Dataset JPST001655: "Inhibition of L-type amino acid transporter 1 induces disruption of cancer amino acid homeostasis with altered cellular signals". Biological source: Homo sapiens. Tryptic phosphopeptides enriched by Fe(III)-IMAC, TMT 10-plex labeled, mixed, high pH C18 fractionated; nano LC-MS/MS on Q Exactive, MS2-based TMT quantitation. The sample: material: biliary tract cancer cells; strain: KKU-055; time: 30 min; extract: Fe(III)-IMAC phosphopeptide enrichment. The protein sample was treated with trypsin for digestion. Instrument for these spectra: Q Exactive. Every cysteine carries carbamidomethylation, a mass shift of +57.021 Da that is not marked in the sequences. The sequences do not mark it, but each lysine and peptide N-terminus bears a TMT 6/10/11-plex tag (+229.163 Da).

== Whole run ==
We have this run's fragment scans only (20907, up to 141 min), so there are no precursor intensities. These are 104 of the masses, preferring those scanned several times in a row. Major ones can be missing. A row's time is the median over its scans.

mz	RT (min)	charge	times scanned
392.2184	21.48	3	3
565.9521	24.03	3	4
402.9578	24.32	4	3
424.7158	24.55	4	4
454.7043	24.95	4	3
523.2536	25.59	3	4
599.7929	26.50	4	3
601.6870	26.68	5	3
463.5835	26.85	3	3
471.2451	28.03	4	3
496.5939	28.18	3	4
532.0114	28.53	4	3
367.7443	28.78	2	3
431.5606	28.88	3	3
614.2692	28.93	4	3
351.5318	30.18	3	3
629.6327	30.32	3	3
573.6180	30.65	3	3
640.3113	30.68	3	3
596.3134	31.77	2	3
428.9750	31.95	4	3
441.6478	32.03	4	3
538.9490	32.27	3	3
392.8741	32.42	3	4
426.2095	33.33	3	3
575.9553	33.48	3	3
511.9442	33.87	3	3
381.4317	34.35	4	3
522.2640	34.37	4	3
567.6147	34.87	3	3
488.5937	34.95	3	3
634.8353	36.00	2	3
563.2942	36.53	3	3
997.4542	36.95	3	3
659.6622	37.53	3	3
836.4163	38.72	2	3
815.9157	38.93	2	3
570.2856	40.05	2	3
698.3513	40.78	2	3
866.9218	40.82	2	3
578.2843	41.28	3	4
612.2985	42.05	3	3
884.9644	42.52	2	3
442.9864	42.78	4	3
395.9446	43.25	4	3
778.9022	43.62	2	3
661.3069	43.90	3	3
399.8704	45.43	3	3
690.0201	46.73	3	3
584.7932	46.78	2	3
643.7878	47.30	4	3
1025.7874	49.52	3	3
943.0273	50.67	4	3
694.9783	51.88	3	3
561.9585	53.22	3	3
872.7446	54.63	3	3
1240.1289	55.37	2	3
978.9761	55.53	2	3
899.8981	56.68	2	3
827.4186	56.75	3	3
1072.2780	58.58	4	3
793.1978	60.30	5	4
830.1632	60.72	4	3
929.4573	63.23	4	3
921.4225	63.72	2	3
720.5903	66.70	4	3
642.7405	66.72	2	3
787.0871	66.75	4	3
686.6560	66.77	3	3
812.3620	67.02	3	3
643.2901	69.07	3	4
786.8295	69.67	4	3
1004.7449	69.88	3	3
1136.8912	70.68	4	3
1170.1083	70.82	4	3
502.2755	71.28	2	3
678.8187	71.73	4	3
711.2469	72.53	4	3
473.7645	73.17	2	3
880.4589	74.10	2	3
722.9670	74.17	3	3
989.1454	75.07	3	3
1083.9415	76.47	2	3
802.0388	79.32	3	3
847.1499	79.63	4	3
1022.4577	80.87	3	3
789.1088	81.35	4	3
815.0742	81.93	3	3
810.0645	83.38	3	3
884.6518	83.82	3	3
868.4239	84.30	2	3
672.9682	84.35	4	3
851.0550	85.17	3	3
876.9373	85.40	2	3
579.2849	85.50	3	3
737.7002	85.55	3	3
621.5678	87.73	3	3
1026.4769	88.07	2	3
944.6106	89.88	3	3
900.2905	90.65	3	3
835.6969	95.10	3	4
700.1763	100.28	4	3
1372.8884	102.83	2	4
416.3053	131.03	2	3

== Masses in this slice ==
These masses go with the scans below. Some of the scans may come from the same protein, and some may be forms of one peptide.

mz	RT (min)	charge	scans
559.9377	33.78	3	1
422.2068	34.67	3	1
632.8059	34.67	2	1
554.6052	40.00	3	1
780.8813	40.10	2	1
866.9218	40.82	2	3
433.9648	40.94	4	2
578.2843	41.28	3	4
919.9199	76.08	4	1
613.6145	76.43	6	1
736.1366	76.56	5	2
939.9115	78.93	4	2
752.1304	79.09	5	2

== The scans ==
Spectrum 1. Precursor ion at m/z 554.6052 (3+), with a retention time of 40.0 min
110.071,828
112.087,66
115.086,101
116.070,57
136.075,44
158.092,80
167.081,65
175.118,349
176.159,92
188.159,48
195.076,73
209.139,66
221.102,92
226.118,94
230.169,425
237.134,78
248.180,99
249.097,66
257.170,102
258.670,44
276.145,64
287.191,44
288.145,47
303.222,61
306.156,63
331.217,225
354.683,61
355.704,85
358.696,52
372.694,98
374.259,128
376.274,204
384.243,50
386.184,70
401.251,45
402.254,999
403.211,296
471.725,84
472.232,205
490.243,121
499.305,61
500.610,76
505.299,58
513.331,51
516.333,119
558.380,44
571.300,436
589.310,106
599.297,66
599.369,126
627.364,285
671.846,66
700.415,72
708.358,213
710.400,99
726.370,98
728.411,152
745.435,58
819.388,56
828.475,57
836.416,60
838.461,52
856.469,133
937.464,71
Best match: TAPQTQHVS(ph)PMR (prob. 0.99)
Peak annotations: immonium H at 110.071, immonium R-NH3 at 112.087, y1-NH3 at 158.092, y1 at 175.118, int. HV-CO at 209.139, int. PQ at 226.118, tag ion at 230.169, int. HV at 237.134, a1 at 303.222, y2 at 306.156, b1 at 331.217, y6-H3PO4++ at 354.683, a2 at 374.259, b2-H2O at 384.243, y3-NH3 at 386.184, b2 at 402.254, y3 at 403.211, y4-H3PO4 at 472.232, b3 at 499.305, y5-H3PO4 at 571.300, a4 at 599.369, b4 at 627.364, a5 at 700.415, y6-H3PO4 at 708.358, b5-H2O at 710.400, b5 at 728.411, a6 at 828.475, y7-H3PO4 at 836.416, b6-H2O at 838.461, b6 at 856.469, y8-H3PO4 at 937.464

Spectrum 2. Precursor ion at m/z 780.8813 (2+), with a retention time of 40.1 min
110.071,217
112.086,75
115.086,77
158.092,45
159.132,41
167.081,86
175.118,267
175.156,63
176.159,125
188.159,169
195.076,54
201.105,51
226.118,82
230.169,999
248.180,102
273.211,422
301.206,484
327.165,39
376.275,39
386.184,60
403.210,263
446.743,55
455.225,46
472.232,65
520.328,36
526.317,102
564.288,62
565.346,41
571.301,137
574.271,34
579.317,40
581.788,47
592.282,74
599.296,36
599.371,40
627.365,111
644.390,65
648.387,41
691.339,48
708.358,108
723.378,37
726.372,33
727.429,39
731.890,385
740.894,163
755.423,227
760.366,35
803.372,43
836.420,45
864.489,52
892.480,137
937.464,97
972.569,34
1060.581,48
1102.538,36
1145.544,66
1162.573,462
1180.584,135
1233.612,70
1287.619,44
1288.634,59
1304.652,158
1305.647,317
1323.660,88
Relative to scan 1, this peptide measures about 101.05 Da lighter. The peaks in common include scan 1's y1 and y3. Moved by the same mass: that scan's b2 to 301.206 (b1 here), b4 to 526.317 (b3 here), b5 to 627.365 (b4 here), b6 to 755.423 (b5 here).
Best match: APQTQHVS(ph)PMR (prob. 0.99)
Peak annotations: immonium H at 110.071, immonium R-NH3 at 112.086, y1-NH3 at 158.092, y1 at 175.118, int. PQ at 226.118, tag ion at 230.169, a1 at 273.211, b1 at 301.206, int. PQT at 327.165, y3-NH3 at 386.184, y3 at 403.210, b6++ at 446.743, int. PQTQ at 455.225, y4-H3PO4 at 472.232, b3 at 526.317, y5-H3PO4 at 571.301, b9-H3PO4++ at 579.317, y10-H3PO4++ at 581.788, int. PQTQH at 592.282, a4 at 599.371, b4 at 627.365, y6-H3PO4 at 708.358, a5 at 727.429, parent-H3PO4++ at 731.890, b5 at 755.423, y7-H3PO4 at 836.420, a6 at 864.489, b6 at 892.480, y8-H3PO4 at 937.464, y10-H3PO4 at 1162.573

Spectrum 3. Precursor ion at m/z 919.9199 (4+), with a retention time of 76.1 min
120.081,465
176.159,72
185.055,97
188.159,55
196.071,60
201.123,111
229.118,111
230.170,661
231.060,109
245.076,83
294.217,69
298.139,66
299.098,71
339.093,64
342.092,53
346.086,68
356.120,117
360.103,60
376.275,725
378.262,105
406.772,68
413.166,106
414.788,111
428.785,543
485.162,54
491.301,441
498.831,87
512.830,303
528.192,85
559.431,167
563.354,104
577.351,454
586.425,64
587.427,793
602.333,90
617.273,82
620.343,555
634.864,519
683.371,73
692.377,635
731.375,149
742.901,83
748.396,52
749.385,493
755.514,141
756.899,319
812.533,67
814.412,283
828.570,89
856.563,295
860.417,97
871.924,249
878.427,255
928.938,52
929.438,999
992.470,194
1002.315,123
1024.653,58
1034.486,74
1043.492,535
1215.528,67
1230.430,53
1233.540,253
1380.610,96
Best match: KPATPAEDDEDDDIDLFGS(ph)DNEEEDK (prob. 0.99)
Peak annotations: immonium F at 120.081, int. DI-CO at 201.123, int. DI at 229.118, tag ion at 230.170, int. DD at 231.060, int. ED at 245.076, b1++ at 294.217, int. PAE at 298.139, int. EDD-H2O at 342.092, int. DDD at 346.086, int. EDD at 360.103, y1 at 376.275, b3++ at 378.262, int. PAED at 413.166, b4++ at 428.785, y2 at 491.301, b6++ at 512.830, int. PAEDD at 528.192, a1 at 559.431, b7++ at 577.351, b1 at 587.427, y3-H2O at 602.333, y9-H3PO4++ at 617.273, y3 at 620.343, b8++ at 634.864, b9-H2O++ at 683.371, b9++ at 692.377, y4-H2O at 731.375, y4 at 749.385, b3 at 755.514, b10++ at 756.899, b11++ at 814.412, a4 at 828.570, b4 at 856.563, y5-H2O at 860.417, b12++ at 871.924, y5 at 878.427, b13++ at 929.438, y6 at 992.470, b6 at 1024.653, b15-H2O++ at 1034.486, b15++ at 1043.492, y9-H3PO4 at 1233.540, y10-H3PO4 at 1380.610

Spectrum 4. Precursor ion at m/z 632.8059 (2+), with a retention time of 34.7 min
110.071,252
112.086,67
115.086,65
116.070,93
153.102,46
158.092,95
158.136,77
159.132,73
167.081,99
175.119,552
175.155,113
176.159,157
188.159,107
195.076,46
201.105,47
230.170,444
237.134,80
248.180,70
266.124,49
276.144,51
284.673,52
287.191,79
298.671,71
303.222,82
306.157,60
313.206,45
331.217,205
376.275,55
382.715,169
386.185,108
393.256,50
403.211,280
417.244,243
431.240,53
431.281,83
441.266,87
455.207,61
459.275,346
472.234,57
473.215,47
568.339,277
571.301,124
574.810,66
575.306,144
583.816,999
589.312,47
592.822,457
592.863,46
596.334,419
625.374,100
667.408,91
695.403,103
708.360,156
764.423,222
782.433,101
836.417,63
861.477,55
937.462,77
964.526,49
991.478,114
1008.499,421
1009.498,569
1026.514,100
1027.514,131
Relative to scan 2, this peptide measures about 296.15 Da lighter. Shared peaks include scan 2's y1 and y3. Shifted by that mass: scan 2's b4 to 331.217 (b1 here), b5 to 459.275 (b2 here), b6 to 596.334 (b3 here).
Best match: TQHVS(ph)PMR (prob. 0.99)
Peak annotations: immonium H at 110.071, immonium R-NH3 at 112.086, y1-NH3 at 158.092, y1 at 175.119, tag ion at 230.170, int. HV at 237.134, int. QH at 266.124, a1 at 303.222, y2 at 306.157, b1 at 331.217, b5-H3PO4++ at 382.715, y3-NH3 at 386.185, y3 at 403.211, b6-H3PO4++ at 431.240, a2 at 431.281, b2-H2O at 441.266, b2 at 459.275, y4-H3PO4 at 472.234, a3 at 568.339, y5-H3PO4 at 571.301, parent-H3PO4++ at 583.816, b3 at 596.334, a4 at 667.408, b4 at 695.403, y6-H3PO4 at 708.360, b5-H3PO4 at 764.423, y7-H3PO4 at 836.417, b6-H3PO4 at 861.477

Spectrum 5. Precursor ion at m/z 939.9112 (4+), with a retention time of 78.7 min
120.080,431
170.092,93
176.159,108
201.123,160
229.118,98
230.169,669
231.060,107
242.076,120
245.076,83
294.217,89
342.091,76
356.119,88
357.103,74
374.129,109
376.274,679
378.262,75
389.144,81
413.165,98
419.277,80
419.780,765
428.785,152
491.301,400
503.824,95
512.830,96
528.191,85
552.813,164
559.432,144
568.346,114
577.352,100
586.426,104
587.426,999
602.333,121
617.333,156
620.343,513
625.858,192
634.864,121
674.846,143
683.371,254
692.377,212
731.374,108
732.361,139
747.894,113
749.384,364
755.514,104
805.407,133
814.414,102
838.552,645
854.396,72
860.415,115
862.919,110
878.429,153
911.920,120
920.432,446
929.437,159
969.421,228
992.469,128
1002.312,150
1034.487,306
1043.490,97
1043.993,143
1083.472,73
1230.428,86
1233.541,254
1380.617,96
Compared with scan 3, this peptide measures about 79.97 Da heavier. The peaks in common include that scan's b3, b3++, y1, y2, y3, y4, y5 and y6. Shifted by that mass, divided by the ion's charge: scan 3's b6++ to 552.813, b7++ to 617.333, b8++ to 674.846, b9++ to 732.361, b11++ to 854.396.
Best match: KPAT(ph)PAEDDEDDDIDLFGS(ph)DNEEEDK (prob. 0.99)
Peak annotations: immonium F at 120.080, int. DI-CO at 201.123, int. DI at 229.118, tag ion at 230.169, int. DD at 231.060, int. ED at 245.076, b1++ at 294.217, y1 at 376.274, b3++ at 378.262, int. PAED at 413.165, b4-H3PO4++ at 419.780, y2 at 491.301, b6-H3PO4++ at 503.824, int. PAEDD at 528.191, b6++ at 552.813, a1 at 559.432, b7-H3PO4++ at 568.346, b1 at 587.426, y3-H2O at 602.333, b7++ at 617.333, y3 at 620.343, b8-H3PO4++ at 625.858, b8++ at 674.846, b9-H3PO4++ at 683.371, y4-H2O at 731.374, b9++ at 732.361, b10-H3PO4++ at 747.894, y4 at 749.384, b3 at 755.514, b11-H3PO4++ at 805.407, b4-H3PO4 at 838.552, b11++ at 854.396, y5-H2O at 860.415, b12-H3PO4++ at 862.919, y5 at 878.429, b13-H3PO4++ at 920.432, b13++ at 969.421, y6 at 992.469, b15-H3PO4++ at 1034.487, b15++ at 1083.472, y9-H3PO4 at 1233.541, y10-H3PO4 at 1380.617

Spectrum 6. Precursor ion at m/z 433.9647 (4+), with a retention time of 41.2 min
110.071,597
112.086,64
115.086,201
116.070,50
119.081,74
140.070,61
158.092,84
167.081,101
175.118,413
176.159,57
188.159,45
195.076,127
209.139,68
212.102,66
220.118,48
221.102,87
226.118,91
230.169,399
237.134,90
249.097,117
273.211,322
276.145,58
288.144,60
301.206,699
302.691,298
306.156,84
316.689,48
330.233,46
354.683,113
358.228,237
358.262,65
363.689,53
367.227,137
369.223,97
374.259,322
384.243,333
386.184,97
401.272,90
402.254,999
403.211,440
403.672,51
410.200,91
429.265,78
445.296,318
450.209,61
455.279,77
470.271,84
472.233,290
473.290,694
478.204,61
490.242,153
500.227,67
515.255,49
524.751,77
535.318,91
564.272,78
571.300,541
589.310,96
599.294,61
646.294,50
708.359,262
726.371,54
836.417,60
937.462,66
Compared with scan 1, the neutral mass is about 71.04 Da heavier. The peaks in common include that scan's y1, y2 and y3. Moved by the same mass: scan 1's b1 to 402.254 (b2 here), b2 to 473.290 (b3 here).
Best match: ATAPQTQHVS(ph)PMR (prob. 0.95)
Peak annotations: immonium H at 110.071, immonium R-NH3 at 112.086, y1-NH3 at 158.092, y1 at 175.118, int. HV-CO at 209.139, int. PQ at 226.118, tag ion at 230.169, int. HV at 237.134, a1 at 273.211, b1 at 301.206, y2 at 306.156, y6-H3PO4++ at 354.683, a2 at 374.259, b2-H2O at 384.243, y3-NH3 at 386.184, b2 at 402.254, y3 at 403.211, y6++ at 403.672, a3 at 445.296, b3-H2O at 455.279, y4-H3PO4 at 472.233, b3 at 473.290, y5-H3PO4 at 571.300, y6-H3PO4 at 708.359, y7-H3PO4 at 836.417, y8-H3PO4 at 937.462

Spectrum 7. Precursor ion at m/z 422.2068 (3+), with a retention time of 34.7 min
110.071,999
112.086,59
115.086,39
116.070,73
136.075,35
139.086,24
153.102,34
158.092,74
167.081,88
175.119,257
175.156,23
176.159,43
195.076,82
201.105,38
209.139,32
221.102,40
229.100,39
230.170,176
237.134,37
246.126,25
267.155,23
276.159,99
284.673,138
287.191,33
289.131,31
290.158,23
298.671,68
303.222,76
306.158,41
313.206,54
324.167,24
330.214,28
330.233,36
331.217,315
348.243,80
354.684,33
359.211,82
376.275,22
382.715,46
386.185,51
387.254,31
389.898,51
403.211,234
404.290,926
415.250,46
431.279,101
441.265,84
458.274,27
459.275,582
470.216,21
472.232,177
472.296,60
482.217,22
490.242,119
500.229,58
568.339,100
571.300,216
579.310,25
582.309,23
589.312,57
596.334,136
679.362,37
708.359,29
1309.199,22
The same neutral mass as scan 4, in a different charge state and at about the same time. The peaks in common include scan 4's b1, b2, b3, y1, y2 and y3.
Best match: TQHVS(ph)PMR (prob. 0.99)
Peak annotations: immonium H at 110.071, immonium R-NH3 at 112.086, y1-NH3 at 158.092, y1 at 175.119, int. PM-CO at 201.105, int. HV-CO at 209.139, int. PM at 229.100, tag ion at 230.170, int. HV at 237.134, y2-NH3 at 289.131, b3-NH3++ at 290.158, b3++ at 298.671, a1 at 303.222, y2 at 306.158, b1 at 331.217, y6-H3PO4++ at 354.684, b5-H3PO4++ at 382.715, y3-NH3 at 386.185, y3 at 403.211, a2 at 431.279, b2-H2O at 441.265, b2 at 459.275, y4-H3PO4 at 472.232, a3 at 568.339, y5-H3PO4 at 571.300, b3-NH3 at 579.310, b3 at 596.334, y6-H3PO4 at 708.359

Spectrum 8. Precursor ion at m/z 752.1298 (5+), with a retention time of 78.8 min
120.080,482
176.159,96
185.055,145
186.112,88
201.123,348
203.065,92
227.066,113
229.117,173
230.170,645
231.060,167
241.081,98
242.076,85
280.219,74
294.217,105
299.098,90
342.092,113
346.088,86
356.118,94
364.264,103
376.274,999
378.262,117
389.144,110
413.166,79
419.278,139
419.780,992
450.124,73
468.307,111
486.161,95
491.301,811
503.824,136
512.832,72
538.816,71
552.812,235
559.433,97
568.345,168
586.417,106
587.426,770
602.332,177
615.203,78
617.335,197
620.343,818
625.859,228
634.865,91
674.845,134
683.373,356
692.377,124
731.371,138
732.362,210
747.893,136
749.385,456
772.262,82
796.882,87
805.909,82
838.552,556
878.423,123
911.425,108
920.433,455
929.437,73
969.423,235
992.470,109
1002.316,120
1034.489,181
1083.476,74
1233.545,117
Same neutral mass as scan 5, in a different charge state and at about the same time. Shared peaks include scan 5's b13++, b15++, y1, y2, y3, y4, y5 and y6.
Best match: KPAT(ph)PAEDDEDDDIDLFGS(ph)DNEEEDK (prob. 0.99)
Peak annotations: immonium F at 120.080, int. DI-CO at 201.123, int. DD-CO at 203.065, int. DI at 229.117, tag ion at 230.170, int. DD at 231.060, b1++ at 294.217, int. DDD at 346.088, y1 at 376.274, b3++ at 378.262, int. PAED at 413.166, b4-H3PO4++ at 419.780, b5-H3PO4++ at 468.307, y2 at 491.301, b6-H3PO4++ at 503.824, b6++ at 552.812, a1 at 559.433, b7-H3PO4++ at 568.345, b1 at 587.426, y3-H2O at 602.332, b7++ at 617.335, y3 at 620.343, b8-H3PO4++ at 625.859, b8++ at 674.845, b9-H3PO4++ at 683.373, y4-H2O at 731.371, b9++ at 732.362, b10-H3PO4++ at 747.893, y4 at 749.385, b10++ at 796.882, b4-H3PO4 at 838.552, y5 at 878.423, b13-H3PO4++ at 920.433, b13++ at 969.423, y6 at 992.470, b15-H3PO4++ at 1034.489, b15++ at 1083.476, y9-H3PO4 at 1233.545

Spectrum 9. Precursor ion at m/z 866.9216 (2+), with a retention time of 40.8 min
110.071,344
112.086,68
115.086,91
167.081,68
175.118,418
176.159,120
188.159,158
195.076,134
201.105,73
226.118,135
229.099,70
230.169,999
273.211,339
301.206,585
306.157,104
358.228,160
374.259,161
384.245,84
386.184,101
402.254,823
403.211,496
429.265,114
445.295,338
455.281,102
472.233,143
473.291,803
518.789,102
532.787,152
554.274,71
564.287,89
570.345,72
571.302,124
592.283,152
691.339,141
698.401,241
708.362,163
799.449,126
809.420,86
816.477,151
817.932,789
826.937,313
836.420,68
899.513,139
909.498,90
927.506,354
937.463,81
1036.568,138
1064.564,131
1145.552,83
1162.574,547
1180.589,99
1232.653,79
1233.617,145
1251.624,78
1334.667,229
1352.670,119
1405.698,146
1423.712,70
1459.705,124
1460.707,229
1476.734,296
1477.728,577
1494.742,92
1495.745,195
The same neutral mass as scan 6, at another charge and at about the same time. The peaks in common include that scan's b1, b2, b3, y1, y2 and y3.
Best match: ATAPQTQHVS(ph)PMR (prob. 0.99)
Peak annotations: immonium H at 110.071, immonium R-NH3 at 112.086, y1 at 175.118, int. PM-CO at 201.105, int. PQ at 226.118, int. PM at 229.099, tag ion at 230.169, a1 at 273.211, b1 at 301.206, y2 at 306.157, a2 at 374.259, b2-H2O at 384.245, y3-NH3 at 386.184, b2 at 402.254, y3 at 403.211, a3 at 445.295, b3-H2O at 455.281, y4-H3PO4 at 472.233, b3 at 473.291, b8++ at 532.787, b4 at 570.345, y5-H3PO4 at 571.302, int. PQTQH at 592.283, b5 at 698.401, y6-H3PO4 at 708.362, b6 at 799.449, parent-H3PO4++ at 817.932, y7-H3PO4 at 836.420, a7 at 899.513, b7-H2O at 909.498, b7 at 927.506, y8-H3PO4 at 937.463, a8 at 1036.568, b8 at 1064.564, y10-H3PO4 at 1162.574, b10-H3PO4 at 1232.653, y11-H3PO4 at 1233.617, y12-H3PO4 at 1334.667

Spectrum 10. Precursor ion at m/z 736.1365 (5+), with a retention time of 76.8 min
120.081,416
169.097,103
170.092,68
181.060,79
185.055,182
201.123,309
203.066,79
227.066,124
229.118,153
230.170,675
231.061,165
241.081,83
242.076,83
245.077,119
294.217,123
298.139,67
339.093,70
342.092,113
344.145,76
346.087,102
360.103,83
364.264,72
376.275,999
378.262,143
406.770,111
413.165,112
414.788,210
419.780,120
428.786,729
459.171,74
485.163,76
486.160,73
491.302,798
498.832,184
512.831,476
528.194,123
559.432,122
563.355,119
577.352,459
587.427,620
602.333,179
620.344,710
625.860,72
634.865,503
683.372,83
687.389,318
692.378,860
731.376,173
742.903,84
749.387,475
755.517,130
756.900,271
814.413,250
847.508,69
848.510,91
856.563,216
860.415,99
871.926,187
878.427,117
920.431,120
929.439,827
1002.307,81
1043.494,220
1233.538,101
Same neutral mass as scan 3, in a different charge state. Recurring here: scan 3's b12++, b13++, b15++, y1, y2, y3, y4 and y5.
Best match: KPATPAEDDEDDDIDLFGS(ph)DNEEEDK (prob. 0.99)
Peak annotations: immonium F at 120.081, int. PA at 169.097, int. DI-CO at 201.123, int. DD-CO at 203.066, int. ED-H2O at 227.066, int. DI at 229.118, tag ion at 230.170, int. DD at 231.061, int. ED at 245.077, b1++ at 294.217, int. PAE at 298.139, int. EDD-H2O at 342.092, int. DDI at 344.145, int. DDD at 346.087, int. EDD at 360.103, y1 at 376.275, b3++ at 378.262, int. PAED at 413.165, b4-H2O++ at 419.780, b4++ at 428.786, int. DDDI at 459.171, y2 at 491.302, b6++ at 512.831, int. PAEDD at 528.194, a1 at 559.432, b7++ at 577.352, b1 at 587.427, y3-H2O at 602.333, y3 at 620.344, b8-H2O++ at 625.860, b8++ at 634.865, b9-H2O++ at 683.372, b9++ at 692.378, y4-H2O at 731.376, y4 at 749.387, b3 at 755.517, b10++ at 756.900, b11++ at 814.413, b4 at 856.563, y5-H2O at 860.415, b12++ at 871.926, y5 at 878.427, b13-H2O++ at 920.431, b13++ at 929.439, b15++ at 1043.494, y9-H3PO4 at 1233.538

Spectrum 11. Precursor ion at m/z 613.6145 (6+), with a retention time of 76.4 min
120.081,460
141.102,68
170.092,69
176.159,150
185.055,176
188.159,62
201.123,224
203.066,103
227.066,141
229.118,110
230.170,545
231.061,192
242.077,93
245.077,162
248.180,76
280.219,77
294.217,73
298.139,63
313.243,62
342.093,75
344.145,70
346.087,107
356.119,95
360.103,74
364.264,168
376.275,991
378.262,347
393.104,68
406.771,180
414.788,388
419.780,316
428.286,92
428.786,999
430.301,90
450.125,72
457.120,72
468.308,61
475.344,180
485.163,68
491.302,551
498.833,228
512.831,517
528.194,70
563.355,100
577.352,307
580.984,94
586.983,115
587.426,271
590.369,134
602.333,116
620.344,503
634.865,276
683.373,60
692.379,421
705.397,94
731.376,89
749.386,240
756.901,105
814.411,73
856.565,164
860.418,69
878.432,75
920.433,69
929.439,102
The same neutral mass as scan 10, at another charge and at about the same time. The peaks in common include that scan's b10++, b11++, b13++, y1, y2, y3, y4 and y5.
Best match: KPATPAEDDEDDDIDLFGS(ph)DNEEEDK (prob. 0.99)
Peak annotations: immonium F at 120.081, int. DI-CO at 201.123, int. DD-CO at 203.066, int. ED-H2O at 227.066, int. DI at 229.118, tag ion at 230.170, int. DD at 231.061, int. ED at 245.077, b1++ at 294.217, int. PAE at 298.139, int. EDD-H2O at 342.093, int. DDI at 344.145, int. DDD at 346.087, int. EDD at 360.103, y1 at 376.275, b3++ at 378.262, b4-H2O++ at 419.780, b4++ at 428.786, b5-H2O++ at 468.308, y2 at 491.302, b6++ at 512.831, int. PAEDD at 528.194, b7++ at 577.352, b1 at 587.426, y3-H2O at 602.333, y3 at 620.344, b8++ at 634.865, b9-H2O++ at 683.373, b9++ at 692.379, y4-H2O at 731.376, y4 at 749.386, b10++ at 756.901, b11++ at 814.411, b4 at 856.565, y5-H2O at 860.418, y5 at 878.432, b13-H2O++ at 920.433, b13++ at 929.439

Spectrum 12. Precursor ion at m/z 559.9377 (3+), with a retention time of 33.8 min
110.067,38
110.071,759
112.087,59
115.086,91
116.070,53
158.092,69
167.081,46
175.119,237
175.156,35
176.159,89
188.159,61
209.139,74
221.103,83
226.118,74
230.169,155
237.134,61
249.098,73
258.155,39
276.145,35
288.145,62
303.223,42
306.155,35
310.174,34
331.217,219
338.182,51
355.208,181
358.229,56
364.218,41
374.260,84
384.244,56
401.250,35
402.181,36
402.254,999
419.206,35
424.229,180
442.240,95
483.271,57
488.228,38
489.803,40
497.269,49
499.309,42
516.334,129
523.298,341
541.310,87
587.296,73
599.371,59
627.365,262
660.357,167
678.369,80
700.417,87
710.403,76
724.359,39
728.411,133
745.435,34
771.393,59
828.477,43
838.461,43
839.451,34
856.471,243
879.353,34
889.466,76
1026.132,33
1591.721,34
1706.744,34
Compared with scan 1, this peptide measures about 16.00 Da heavier. The peaks in common include that scan's b1, b2, b3, b4, b5, b6 and y1. Shifted by that mass: that scan's y3 to 419.206.
Best match: TAPQTQHVS(ph)PM(ox)R (prob. 0.99)
Peak annotations: immonium H at 110.071, immonium R-NH3 at 112.087, y1-NH3 at 158.092, y1 at 175.119, int. HV-CO at 209.139, int. PQ at 226.118, tag ion at 230.169, int. HV at 237.134, y2-CH4SO at 258.155, a1 at 303.223, b1 at 331.217, y3-CH4SO at 355.208, a2 at 374.260, b2-H2O at 384.244, y3-NH3 at 402.181, b2 at 402.254, y3 at 419.206, y4-H3PO4 at 488.228, b7++ at 497.269, b3 at 499.309, y5-H3PO4 at 587.296, a4 at 599.371, b4 at 627.365, a5 at 700.417, b5-H2O at 710.403, y6-H3PO4 at 724.359, b5 at 728.411, a6 at 828.477, b6-H2O at 838.461, b6-NH3 at 839.451, b6 at 856.471

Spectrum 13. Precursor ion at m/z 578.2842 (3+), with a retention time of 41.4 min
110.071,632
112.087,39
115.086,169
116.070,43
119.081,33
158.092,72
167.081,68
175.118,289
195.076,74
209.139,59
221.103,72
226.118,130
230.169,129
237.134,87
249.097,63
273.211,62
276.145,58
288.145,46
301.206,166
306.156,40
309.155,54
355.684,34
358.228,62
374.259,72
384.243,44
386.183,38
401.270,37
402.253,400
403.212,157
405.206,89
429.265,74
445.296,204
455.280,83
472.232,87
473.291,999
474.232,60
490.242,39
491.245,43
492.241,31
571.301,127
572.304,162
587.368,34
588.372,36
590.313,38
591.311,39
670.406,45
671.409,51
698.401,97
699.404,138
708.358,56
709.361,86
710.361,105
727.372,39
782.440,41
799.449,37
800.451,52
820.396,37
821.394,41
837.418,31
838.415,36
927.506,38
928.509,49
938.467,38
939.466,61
Same neutral mass as scan 6, at another charge and at about the same time. Recurring here: that scan's b1, b2, b3, y1, y2 and y3.
Best match: ATAPQTQHVS(ph)PMR (prob. 0.99)
Peak annotations: immonium H at 110.071, immonium R-NH3 at 112.087, y1-NH3 at 158.092, y1 at 175.118, int. HV-CO at 209.139, int. PQ at 226.118, tag ion at 230.169, int. HV at 237.134, a1 at 273.211, b1 at 301.206, y2 at 306.156, a2 at 374.259, b2-H2O at 384.243, y3-NH3 at 386.183, b2 at 402.253, y3 at 403.212, a3 at 445.296, b3-H2O at 455.280, y4-H3PO4 at 472.232, b3 at 473.291, y5-H3PO4 at 571.301, a5 at 670.406, b5 at 698.401, y6-H3PO4 at 708.358, b6 at 799.449, b7 at 927.506

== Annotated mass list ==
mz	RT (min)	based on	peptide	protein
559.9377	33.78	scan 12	TAPQTQHVS(ph)PM(ox)R	EEF1D
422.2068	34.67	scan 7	TQHVS(ph)PMR	EEF1D
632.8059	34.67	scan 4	TQHVS(ph)PMR	EEF1D
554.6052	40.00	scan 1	TAPQTQHVS(ph)PMR	EEF1D
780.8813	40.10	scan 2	APQTQHVS(ph)PMR	EEF1D
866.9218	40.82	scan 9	ATAPQTQHVS(ph)PMR	EEF1D
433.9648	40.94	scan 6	ATAPQTQHVS(ph)PMR	EEF1D
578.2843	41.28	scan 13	ATAPQTQHVS(ph)PMR	EEF1D
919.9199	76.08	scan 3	KPATPAEDDEDDDIDLFGS(ph)DNEEEDK	EEF1D
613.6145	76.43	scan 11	KPATPAEDDEDDDIDLFGS(ph)DNEEEDK	EEF1D
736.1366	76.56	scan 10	KPATPAEDDEDDDIDLFGS(ph)DNEEEDK	EEF1D
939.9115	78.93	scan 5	KPAT(ph)PAEDDEDDDIDLFGS(ph)DNEEEDK	EEF1D
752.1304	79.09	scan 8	KPAT(ph)PAEDDEDDDIDLFGS(ph)DNEEEDK	EEF1D

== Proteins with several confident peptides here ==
- Scans 1, 2, 3, 4, 5, 6, 7, 8, 9, 10, 11, 12 and 13: 5 peptides of Elongation factor 1-delta (EEF1D, P29692). These scans cover residues 124-136 and 144-169 of its 281 residues.